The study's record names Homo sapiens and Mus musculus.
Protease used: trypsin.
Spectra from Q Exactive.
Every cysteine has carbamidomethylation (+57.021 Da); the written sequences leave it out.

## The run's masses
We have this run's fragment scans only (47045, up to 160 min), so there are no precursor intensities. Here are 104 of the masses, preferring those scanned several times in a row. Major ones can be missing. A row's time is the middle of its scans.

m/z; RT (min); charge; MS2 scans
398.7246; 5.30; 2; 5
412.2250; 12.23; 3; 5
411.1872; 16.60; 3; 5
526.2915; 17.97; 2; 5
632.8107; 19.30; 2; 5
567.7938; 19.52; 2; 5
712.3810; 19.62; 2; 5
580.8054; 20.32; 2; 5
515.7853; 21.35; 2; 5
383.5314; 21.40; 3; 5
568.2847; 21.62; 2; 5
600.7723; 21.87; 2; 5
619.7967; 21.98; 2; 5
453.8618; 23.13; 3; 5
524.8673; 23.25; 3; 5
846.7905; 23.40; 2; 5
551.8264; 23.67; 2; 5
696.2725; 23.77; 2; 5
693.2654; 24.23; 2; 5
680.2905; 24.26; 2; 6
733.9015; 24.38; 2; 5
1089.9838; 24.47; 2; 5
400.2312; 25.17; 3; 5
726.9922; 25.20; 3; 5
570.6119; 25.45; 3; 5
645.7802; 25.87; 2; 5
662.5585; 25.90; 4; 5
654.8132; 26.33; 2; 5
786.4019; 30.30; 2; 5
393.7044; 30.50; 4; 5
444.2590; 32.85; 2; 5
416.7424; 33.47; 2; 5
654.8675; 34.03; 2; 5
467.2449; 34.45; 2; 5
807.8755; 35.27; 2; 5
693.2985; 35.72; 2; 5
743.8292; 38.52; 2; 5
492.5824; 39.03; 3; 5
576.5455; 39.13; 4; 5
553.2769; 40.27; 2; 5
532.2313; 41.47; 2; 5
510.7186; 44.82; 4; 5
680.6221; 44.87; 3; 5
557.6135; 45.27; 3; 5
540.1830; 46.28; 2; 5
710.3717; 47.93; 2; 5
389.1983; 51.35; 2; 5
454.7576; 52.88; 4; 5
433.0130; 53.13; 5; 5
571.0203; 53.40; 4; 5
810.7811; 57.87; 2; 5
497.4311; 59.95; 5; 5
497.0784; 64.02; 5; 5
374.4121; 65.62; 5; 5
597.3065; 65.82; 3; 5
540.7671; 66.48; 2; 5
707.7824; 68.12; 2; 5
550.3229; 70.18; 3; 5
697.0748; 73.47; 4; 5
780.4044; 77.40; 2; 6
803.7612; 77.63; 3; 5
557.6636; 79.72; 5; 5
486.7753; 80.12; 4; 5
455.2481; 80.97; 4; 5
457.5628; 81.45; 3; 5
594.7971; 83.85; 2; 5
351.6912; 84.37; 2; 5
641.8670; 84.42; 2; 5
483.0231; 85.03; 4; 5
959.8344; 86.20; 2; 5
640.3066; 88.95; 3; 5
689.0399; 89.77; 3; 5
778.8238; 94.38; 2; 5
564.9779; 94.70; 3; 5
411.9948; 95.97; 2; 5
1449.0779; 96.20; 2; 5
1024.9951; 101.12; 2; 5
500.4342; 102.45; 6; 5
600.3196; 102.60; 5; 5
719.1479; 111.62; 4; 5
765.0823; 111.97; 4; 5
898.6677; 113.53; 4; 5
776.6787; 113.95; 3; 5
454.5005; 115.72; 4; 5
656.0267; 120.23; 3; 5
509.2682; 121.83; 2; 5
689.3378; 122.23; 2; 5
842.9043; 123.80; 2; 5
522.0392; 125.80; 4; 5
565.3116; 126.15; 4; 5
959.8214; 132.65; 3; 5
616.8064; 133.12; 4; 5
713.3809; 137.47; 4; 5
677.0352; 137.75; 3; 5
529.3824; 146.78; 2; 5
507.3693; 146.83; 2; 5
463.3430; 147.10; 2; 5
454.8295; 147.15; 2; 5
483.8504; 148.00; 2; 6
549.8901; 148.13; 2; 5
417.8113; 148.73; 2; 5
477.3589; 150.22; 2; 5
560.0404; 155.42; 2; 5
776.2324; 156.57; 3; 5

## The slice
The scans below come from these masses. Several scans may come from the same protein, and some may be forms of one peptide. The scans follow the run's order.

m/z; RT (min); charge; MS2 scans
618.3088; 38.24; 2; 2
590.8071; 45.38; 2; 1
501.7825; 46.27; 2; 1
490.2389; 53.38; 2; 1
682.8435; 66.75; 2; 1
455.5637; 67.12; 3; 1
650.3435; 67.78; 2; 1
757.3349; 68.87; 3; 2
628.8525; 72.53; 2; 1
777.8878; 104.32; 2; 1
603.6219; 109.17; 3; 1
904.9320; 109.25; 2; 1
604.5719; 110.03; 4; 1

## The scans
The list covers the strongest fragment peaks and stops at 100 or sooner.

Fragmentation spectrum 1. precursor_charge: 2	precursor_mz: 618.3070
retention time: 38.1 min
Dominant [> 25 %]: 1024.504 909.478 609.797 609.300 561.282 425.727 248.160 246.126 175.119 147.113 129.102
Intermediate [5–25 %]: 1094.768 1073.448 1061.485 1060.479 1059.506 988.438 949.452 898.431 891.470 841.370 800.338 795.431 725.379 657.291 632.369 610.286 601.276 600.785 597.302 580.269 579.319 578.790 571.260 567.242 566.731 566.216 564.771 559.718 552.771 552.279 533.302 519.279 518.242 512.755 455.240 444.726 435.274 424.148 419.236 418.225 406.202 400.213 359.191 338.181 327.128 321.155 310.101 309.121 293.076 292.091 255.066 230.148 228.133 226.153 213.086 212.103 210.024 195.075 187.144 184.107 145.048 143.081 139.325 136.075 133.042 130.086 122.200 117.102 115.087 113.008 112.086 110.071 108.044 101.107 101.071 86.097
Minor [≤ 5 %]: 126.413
Fragment assignments: y1+ at 147.11, y2+ at 248.16, y4+ at 533.30, y5+ at 632.37, y6+ at 795.43, y7+ at 909.48, y7++ at 455.24, y8+ at 1024.50, y8++ at 512.76, y9++ at 561.28, b2+ at 212.10, b3+ at 327.13, b8+ at 988.44, y1-H2O+ at 129.10, y1-NH3+ at 130.09, y2-H2O+ at 230.15, y3-H2O+ at 359.19, y7-H2O+ at 891.47, y9-H2O++ at 552.28, y9-NH3++ at 552.77, b2-NH3+ at 195.08, b3-H2O+ at 309.12, b3-NH3+ at 310.10, b4-NH3+ at 424.15, a2+ at 184.11, precursor-H2O++ at 609.30, precursor-NH3++ at 609.80, internal-PD at 213.09, internal-YVR at 419.24, immonium K at 101.11, immonium R-NH3 at 112.09, immonium Y at 136.08
Peptide call: NPDNYVRETK [99%]
Source protein: DDB1- and CUL4-associated factor 13 (DCAF13, Q9NV06)

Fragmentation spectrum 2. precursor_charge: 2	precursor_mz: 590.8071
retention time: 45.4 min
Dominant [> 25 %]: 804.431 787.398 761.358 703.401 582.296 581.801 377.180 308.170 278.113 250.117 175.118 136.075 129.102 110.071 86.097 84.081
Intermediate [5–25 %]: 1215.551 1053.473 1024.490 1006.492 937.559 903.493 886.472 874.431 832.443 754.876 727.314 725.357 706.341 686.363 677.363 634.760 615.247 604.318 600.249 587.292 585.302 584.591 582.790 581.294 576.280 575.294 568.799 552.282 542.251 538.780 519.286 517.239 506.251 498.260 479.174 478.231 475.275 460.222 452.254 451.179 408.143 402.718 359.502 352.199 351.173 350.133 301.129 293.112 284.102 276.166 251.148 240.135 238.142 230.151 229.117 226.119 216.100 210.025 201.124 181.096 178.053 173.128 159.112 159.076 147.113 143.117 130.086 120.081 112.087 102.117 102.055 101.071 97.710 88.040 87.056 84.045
Fragment assignments: y1+ at 175.12, y4+ at 475.28, y5+ at 604.32, y6++ at 352.20, y7+ at 804.43, y7++ at 402.72, y8+ at 903.49, y8++ at 452.25, b2+ at 278.11, b3+ at 377.18, b4+ at 478.23, b6+ at 706.34, b9+ at 1006.49, y5-NH3+ at 587.29, y6-NH3+ at 686.36, y7-NH3+ at 787.40, y8-NH3+ at 886.47, b4-H2O+ at 460.22, a1+ at 87.06, a2+ at 250.12, precursor-H2O++ at 581.80, precursor-NH3++ at 582.30, immonium E-H2O at 84.05, immonium E at 102.06, immonium R-NH3 at 112.09, immonium Y at 136.08
Peptide call: NYVTVESGRR [99%]
Source protein: DNA topoisomerase 3-beta-1 (TOP3B, O95985)

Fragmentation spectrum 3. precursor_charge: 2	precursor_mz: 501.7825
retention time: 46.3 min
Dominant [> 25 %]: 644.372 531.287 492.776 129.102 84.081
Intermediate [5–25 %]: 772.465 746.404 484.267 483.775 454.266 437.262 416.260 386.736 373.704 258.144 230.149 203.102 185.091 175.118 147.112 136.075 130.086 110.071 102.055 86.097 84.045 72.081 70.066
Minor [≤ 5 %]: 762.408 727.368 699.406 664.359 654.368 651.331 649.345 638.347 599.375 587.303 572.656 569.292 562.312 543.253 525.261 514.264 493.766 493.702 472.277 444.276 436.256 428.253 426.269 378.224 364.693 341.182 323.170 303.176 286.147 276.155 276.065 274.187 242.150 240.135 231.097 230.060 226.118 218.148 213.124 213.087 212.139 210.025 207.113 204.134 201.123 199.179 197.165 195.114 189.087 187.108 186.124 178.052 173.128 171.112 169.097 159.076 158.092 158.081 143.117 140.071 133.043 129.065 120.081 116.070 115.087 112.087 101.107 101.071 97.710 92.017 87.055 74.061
Fragment assignments: y1+ at 175.12, y2+ at 303.18, y3+ at 416.26, y4+ at 531.29, y5+ at 644.37, y6+ at 772.47, y6++ at 386.74, y7++ at 437.26, b2+ at 231.10, b4+ at 472.28, b5+ at 587.30, y1-NH3+ at 158.09, y2-NH3+ at 286.15, y4-NH3+ at 514.26, y6-NH3++ at 378.22, y7-H2O++ at 428.25, b2-H2O+ at 213.09, b3-H2O+ at 341.18, b4-H2O+ at 454.27, b5-H2O+ at 569.29, a1+ at 102.06, a2+ at 203.10, precursor-H2O++ at 492.78, internal-TK-H2O at 212.14, internal-TK at 230.15, internal-LQ at 242.15, immonium T at 74.06, immonium E-H2O at 84.05, immonium K-NH3 at 84.08, immonium L/I at 86.10, immonium Q at 101.07, immonium K at 101.11, immonium R-NH3 at 112.09
Peptide call: ETKLDLQR [75%]; else ETKLDIQR [20%]
I/L variants: identical fragment masses.
Source protein: DDB1- and CUL4-associated factor 13 (DCAF13, Q9NV06)

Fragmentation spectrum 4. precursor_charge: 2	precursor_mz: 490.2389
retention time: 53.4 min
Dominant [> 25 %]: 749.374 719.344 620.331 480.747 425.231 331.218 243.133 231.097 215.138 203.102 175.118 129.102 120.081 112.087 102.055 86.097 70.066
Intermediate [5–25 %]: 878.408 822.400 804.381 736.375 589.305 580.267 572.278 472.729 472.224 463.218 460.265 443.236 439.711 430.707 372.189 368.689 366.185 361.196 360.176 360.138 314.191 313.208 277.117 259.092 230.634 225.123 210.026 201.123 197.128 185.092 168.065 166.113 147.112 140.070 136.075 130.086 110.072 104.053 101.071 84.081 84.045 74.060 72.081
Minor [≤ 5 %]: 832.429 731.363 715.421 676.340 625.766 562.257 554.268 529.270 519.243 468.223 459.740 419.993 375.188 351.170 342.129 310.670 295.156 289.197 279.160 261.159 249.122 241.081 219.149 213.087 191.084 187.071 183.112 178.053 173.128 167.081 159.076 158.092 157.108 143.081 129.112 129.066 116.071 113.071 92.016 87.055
Fragment assignments: y1+ at 175.12, y2+ at 361.20, y4+ at 620.33, y4++ at 310.67, y5+ at 749.37, y5++ at 375.19, y6+ at 878.41, y6++ at 439.71, b2+ at 231.10, b3+ at 360.14, y1-H2O+ at 157.11, y1-NH3+ at 158.09, y5-H2O+ at 731.36, y5-H2O++ at 366.19, y6-H2O++ at 430.71, b2-H2O+ at 213.09, b3-H2O+ at 342.13, a1+ at 74.06, a2+ at 203.10, immonium E-H2O at 84.05, immonium K-NH3 at 84.08, immonium E at 102.06, immonium M at 104.05, immonium R-NH3 at 112.09, immonium R at 129.11
Peptide call: TEEMKWR [95%]
Source protein: Prostaglandin E synthase 2 (PTGES2, Q9H7Z7)

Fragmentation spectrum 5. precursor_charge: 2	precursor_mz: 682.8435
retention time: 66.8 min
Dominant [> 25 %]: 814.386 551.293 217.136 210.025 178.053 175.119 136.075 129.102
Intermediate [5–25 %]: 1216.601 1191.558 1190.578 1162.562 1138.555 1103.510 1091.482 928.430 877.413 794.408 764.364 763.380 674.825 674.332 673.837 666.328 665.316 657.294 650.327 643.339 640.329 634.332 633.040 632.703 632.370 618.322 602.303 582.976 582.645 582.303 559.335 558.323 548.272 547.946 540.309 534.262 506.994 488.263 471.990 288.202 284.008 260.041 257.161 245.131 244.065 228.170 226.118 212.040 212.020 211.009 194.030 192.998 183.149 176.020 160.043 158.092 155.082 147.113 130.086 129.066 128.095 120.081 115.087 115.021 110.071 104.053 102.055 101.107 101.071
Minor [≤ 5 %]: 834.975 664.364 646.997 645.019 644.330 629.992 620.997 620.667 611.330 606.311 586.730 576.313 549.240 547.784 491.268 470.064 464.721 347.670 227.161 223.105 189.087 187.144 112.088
Fragment assignments: y1+ at 175.12, y4+ at 551.29, y5+ at 666.33, y6+ at 763.38, y7+ at 877.41, b2+ at 245.13, b4+ at 488.26, b5+ at 602.30, b7+ at 814.39, b8+ at 928.43, b8++ at 464.72, b9+ at 1091.48, b10+ at 1190.58, y1-NH3+ at 158.09, y2-NH3+ at 257.16, y4-NH3+ at 534.26, y9-NH3+ at 1103.51, y10-NH3+ at 1216.60, a2+ at 217.14, a10+ at 1162.56, precursor-H2O++ at 673.84, precursor-NH3++ at 674.33, immonium M at 104.05, immonium R-NH3 at 112.09, immonium Y at 136.08
Peptide call: MLSRNPDNYVR [99%]
Source protein: DDB1- and CUL4-associated factor 13 (DCAF13, Q9NV06)

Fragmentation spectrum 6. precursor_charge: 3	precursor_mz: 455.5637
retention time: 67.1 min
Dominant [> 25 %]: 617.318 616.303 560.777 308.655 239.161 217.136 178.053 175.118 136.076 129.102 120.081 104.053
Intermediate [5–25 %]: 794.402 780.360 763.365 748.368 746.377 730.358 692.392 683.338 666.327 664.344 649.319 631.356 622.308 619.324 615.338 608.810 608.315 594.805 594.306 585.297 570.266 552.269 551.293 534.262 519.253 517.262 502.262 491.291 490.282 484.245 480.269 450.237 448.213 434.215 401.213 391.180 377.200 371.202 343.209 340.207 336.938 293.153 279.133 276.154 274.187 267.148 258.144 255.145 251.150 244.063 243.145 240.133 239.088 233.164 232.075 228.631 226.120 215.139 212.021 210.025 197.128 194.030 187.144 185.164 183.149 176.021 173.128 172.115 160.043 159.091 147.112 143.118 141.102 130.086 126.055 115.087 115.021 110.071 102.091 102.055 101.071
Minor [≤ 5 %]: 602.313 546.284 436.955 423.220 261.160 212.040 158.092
The same neutral mass as scan 5, in a different charge state and at about the same time. The peaks in common include that scan's b5+, y1+, y4+, y5+ and y6+.
Fragment assignments: y1+ at 175.12, y2+ at 274.19, y4+ at 551.29, y4++ at 276.15, y5+ at 666.33, y6+ at 763.37, y8++ at 517.26, y9++ at 560.78, y10++ at 617.32, b5+ at 602.31, y1-NH3+ at 158.09, y4-NH3+ at 534.26, y9-NH3++ at 552.27, y10-H2O++ at 608.32, y10-NH3++ at 608.81, a2+ at 217.14, immonium M at 104.05, immonium Y at 136.08
Peptide call: MLSRNPDNYVR [99%]
Source protein: DDB1- and CUL4-associated factor 13 (DCAF13, Q9NV06)

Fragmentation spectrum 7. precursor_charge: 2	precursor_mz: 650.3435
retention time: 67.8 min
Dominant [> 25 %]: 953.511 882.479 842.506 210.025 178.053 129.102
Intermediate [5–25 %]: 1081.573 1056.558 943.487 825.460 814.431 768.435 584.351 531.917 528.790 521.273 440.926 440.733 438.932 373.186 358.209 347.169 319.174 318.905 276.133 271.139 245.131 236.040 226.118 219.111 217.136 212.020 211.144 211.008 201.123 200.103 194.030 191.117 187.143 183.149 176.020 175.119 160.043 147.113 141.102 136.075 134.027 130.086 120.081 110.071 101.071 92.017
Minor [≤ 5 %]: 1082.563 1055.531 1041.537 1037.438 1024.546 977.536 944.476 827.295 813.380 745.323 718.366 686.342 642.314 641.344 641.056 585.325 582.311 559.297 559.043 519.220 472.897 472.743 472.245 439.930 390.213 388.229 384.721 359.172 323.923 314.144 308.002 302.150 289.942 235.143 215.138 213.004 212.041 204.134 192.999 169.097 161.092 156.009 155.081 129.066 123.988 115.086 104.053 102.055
Fragment assignments: y1+ at 175.12, y4+ at 388.23, y6+ at 584.35, y8+ at 768.44, y8++ at 384.72, y9+ at 825.46, y10+ at 882.48, y11+ at 953.51, y12+ at 1024.55, y13+ at 1081.57, b2+ at 219.11, b3+ at 276.13, b4+ at 347.17, b10+ at 813.38, a2+ at 191.12, a4+ at 319.17, precursor-H2O++ at 641.34, internal-AGA at 200.10, internal-AGAA at 271.14, immonium F at 120.08
Peptide call: FAGAAGGPSPVAAAR [99%]
Source protein: Prostaglandin E synthase 2 (PTGES2, Q9H7Z7)

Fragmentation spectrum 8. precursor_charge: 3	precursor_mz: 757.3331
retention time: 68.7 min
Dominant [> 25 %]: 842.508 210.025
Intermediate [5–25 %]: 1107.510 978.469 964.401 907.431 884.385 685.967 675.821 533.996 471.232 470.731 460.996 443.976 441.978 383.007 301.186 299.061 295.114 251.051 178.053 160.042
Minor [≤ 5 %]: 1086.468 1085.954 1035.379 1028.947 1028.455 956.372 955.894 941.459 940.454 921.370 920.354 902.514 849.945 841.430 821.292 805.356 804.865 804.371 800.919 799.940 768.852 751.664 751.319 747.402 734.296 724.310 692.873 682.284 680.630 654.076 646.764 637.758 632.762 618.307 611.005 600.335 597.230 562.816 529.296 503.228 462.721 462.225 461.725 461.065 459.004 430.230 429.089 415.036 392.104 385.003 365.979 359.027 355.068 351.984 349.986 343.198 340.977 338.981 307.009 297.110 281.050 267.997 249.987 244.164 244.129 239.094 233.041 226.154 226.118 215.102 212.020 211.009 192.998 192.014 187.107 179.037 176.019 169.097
Fragment assignments: y3+ at 343.20, y4+ at 430.23, y21+++ at 724.31, b8+ at 920.35, precursor-H2O+++ at 751.32, precursor-NH3+++ at 751.66
Peptide call: VENM[Oxidation]DISDEEEGGAPPPGSPQV [40%]; else VENMDISDEEEGGAPPP[Oxidation]GSPQV [5%]; else another sequence or form [55%]
The doubt is over which residue is modified.
Source protein: U4/U6.U5 tri-snRNP-associated protein 1 (SART1, O43290), if the peptide is right

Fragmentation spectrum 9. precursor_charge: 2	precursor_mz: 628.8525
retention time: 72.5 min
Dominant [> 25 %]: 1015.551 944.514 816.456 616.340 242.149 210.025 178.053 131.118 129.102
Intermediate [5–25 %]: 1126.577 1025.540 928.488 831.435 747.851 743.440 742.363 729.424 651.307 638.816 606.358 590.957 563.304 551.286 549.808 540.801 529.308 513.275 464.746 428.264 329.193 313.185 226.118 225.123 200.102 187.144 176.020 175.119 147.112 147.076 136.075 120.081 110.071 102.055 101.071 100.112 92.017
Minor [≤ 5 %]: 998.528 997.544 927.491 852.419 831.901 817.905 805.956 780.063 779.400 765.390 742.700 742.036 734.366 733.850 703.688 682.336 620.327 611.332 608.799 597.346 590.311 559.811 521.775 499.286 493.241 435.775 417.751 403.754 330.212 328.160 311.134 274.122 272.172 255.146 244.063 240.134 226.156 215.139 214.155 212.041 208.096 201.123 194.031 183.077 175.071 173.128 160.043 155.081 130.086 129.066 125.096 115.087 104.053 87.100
Fragment assignments: y1+ at 175.12, y2+ at 272.17, y3+ at 329.19, y4+ at 428.26, y5+ at 529.31, y6+ at 616.34, y7+ at 729.42, y8+ at 816.46, y9+ at 944.51, y10+ at 1015.55, b2+ at 242.15, b3+ at 313.19, y2-NH3+ at 255.15, y9-NH3+ at 927.49, y10-H2O+ at 997.54, y10-NH3+ at 998.53, y11-NH3+ at 1126.58, y11-H2O++ at 563.30, b2-NH3+ at 225.12, a2+ at 214.16, internal-GP at 155.08, internal-SL-CO at 173.13, internal-QA at 200.10, internal-SL at 201.12, internal-QAQ at 328.16, immonium Q at 101.07
Peptide call: LQAQSLSTVGPR [99%]
Source protein: U4/U6.U5 tri-snRNP-associated protein 1 (SART1, O43290)

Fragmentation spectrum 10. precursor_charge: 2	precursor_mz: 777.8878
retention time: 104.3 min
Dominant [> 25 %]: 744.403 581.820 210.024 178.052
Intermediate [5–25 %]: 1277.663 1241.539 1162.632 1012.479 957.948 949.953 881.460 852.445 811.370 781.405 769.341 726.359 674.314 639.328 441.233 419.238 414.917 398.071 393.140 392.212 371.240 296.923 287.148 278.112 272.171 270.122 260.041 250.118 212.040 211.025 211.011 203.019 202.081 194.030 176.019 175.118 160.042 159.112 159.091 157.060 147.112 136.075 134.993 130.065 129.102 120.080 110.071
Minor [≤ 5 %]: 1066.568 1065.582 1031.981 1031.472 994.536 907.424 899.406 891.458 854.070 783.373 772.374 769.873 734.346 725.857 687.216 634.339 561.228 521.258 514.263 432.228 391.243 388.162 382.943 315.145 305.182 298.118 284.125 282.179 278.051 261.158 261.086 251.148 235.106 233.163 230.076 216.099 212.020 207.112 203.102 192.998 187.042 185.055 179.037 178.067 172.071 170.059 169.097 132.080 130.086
Fragment assignments: y1+ at 175.12, y2+ at 272.17, y3+ at 371.24, y6+ at 744.40, y7+ at 881.46, y7++ at 441.23, y8+ at 994.54, y9+ at 1065.58, y10+ at 1162.63, y10++ at 581.82, y11+ at 1277.66, y11++ at 639.33, b2+ at 278.11, b3+ at 393.14, b5+ at 561.23, b6+ at 674.31, b7+ at 811.37, y7-H2O++ at 432.23, b2-NH3+ at 261.09, a2+ at 250.12, a7+ at 783.37, internal-PAL at 282.18, internal-DPA at 284.13, internal-PALH at 419.24, immonium H at 110.07, immonium F at 120.08, immonium Y at 136.08
Peptide call: NYDPALHPFEVPR [99%]
Source protein: DDB1- and CUL4-associated factor 13 (DCAF13, Q9NV06)

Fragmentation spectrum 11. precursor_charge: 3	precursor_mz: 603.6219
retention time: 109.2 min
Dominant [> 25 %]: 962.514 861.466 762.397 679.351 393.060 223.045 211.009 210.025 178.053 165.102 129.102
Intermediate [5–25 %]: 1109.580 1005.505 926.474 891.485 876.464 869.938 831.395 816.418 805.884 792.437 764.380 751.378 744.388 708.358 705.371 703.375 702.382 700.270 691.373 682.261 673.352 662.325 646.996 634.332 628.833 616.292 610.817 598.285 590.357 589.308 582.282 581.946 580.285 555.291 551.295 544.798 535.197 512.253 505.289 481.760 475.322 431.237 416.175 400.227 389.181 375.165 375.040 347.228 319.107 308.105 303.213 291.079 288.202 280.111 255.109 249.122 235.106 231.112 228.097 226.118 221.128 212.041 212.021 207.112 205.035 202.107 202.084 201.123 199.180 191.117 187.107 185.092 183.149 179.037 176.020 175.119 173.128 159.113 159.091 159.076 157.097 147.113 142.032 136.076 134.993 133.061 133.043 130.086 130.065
Fragment assignments: y1+ at 147.11, y3+ at 347.23, y4+ at 475.32, y6+ at 705.37, y7+ at 762.40, y8+ at 861.47, y8++ at 431.24, y9+ at 962.51, y9++ at 481.76, y10+ at 1109.58, y10++ at 555.29, y11++ at 628.83, y14++ at 751.38, y15++ at 831.40, b2+ at 308.11, b6+ at 700.27, y1-H2O+ at 129.10, y1-NH3+ at 130.09, y7-H2O+ at 744.39, b5-H2O+ at 535.20, b6-H2O+ at 682.26, a2+ at 280.11, internal-CGT at 319.11, internal-GDDK at 416.18, immonium C(cam) at 133.04
Peptide call: FCGTSFFTVGDDKTVK [99%]
Source protein: DDB1- and CUL4-associated factor 13 (DCAF13, Q9NV06)

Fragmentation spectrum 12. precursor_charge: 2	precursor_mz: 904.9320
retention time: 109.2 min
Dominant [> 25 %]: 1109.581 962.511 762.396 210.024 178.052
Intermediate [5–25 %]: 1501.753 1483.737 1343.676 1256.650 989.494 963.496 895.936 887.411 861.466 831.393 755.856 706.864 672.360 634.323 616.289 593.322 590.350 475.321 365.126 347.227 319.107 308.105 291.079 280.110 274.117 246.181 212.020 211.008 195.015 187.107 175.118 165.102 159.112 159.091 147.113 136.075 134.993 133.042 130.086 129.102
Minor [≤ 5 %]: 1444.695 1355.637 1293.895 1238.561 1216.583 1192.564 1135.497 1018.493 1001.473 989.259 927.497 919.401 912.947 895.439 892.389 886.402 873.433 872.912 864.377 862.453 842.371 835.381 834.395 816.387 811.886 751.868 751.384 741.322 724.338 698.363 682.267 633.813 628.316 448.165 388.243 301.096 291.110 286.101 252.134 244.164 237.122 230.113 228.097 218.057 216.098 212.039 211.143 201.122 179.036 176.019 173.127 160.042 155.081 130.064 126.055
Same neutral mass as scan 11, in a different charge state and at about the same time. Recurring here: scan 11's y3+, y4+, y7+, y8+, y9+, y10+, y14++ and y15++.
Fragment assignments: y1+ at 147.11, y2+ at 246.18, y3+ at 347.23, y4+ at 475.32, y5+ at 590.35, y7+ at 762.40, y8+ at 861.47, y9+ at 962.51, y10+ at 1109.58, y11+ at 1256.65, y12+ at 1343.68, y14+ at 1501.75, y14++ at 751.38, y15++ at 831.39, b2+ at 308.11, b3+ at 365.13, y1-H2O+ at 129.10, y1-NH3+ at 130.09, y14-H2O+ at 1483.74, b4-H2O+ at 448.17, b6-H2O+ at 682.27, a2+ at 280.11, internal-CGT-H2O at 301.10, internal-CGT at 319.11, immonium C(cam) at 133.04
Peptide call: FCGTSFFTVGDDKTVK [99%]
Source protein: DDB1- and CUL4-associated factor 13 (DCAF13, Q9NV06)

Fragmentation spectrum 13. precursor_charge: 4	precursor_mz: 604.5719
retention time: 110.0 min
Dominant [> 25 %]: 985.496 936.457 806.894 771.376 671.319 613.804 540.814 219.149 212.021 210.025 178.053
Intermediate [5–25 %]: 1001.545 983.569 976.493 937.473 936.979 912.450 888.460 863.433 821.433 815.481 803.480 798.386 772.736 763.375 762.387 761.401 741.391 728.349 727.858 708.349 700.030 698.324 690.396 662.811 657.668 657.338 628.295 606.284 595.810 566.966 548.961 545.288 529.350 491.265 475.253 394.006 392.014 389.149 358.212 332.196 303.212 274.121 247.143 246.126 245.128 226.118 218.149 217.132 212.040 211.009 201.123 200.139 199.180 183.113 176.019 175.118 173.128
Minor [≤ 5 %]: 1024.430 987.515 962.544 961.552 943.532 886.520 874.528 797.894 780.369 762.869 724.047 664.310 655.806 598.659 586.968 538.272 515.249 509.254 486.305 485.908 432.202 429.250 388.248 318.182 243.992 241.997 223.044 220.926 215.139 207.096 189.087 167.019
Fragment assignments: y2+ at 218.15, y4+ at 491.27, y7+ at 761.40, y11++ at 613.80, y12++ at 671.32, y13++ at 727.86, y14++ at 771.38, y15++ at 806.89, y15+++ at 538.27, y16++ at 863.43, y17++ at 936.98, y18++ at 985.50, y18+++ at 657.34, y19+++ at 700.03, y21+++ at 772.74, b2+ at 247.14, b3+ at 318.18, b6+ at 690.40, b7+ at 803.48, b8+ at 874.53, b9+ at 961.55, y2-H2O+ at 200.14, y2-NH3+ at 201.12, y12-NH3++ at 662.81, y14-NH3++ at 762.87, y15-H2O++ at 797.89, y15-NH3++ at 798.39, y18-H2O++ at 976.49, b4-NH3+ at 429.25, b9-H2O+ at 943.53, a2+ at 219.15, internal-FLA at 332.20, internal-PFL at 358.21, internal-KPFL at 486.31, y18+++ 13C at 657.67, y14-NH3++ 13C at 763.38, y17++ 13C at 937.47
Peptide call: VFAKPFLASLDGHRDGVNCLAK [99%]
Source protein: DDB1- and CUL4-associated factor 13 (DCAF13, Q9NV06)

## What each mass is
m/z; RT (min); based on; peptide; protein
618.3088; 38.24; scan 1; NPDNYVRETK; DCAF13
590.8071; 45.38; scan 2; NYVTVESGRR; TOP3B
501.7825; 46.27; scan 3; ETKLDLQR (I or L uncertain); DCAF13
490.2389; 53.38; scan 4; TEEMKWR; PTGES2
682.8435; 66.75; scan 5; MLSRNPDNYVR; DCAF13
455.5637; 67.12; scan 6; MLSRNPDNYVR; DCAF13
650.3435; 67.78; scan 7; FAGAAGGPSPVAAAR; PTGES2
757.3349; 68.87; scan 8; VENM[Oxidation]DISDEEEGGAPPPGSPQV (only a guess); SART1, if the peptide is right
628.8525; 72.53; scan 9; LQAQSLSTVGPR; SART1
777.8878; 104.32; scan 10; NYDPALHPFEVPR; DCAF13
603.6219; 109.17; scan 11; FCGTSFFTVGDDKTVK; DCAF13
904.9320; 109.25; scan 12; FCGTSFFTVGDDKTVK; DCAF13
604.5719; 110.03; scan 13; VFAKPFLASLDGHRDGVNCLAK; DCAF13

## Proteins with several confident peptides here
- Scans 1, 3, 5, 6, 10, 11, 12 and 13: 6 peptides of DDB1- and CUL4-associated factor 13 (DCAF13, Q9NV06). These scans cover residues 5-23, 27-39, 53-74 and 119-134 of its 445 residues.
- Scans 4 and 7: 2 peptides of Prostaglandin E synthase 2 (PTGES2, Q9H7Z7). These scans cover residues 38-52 and 229-235 of its 377 residues.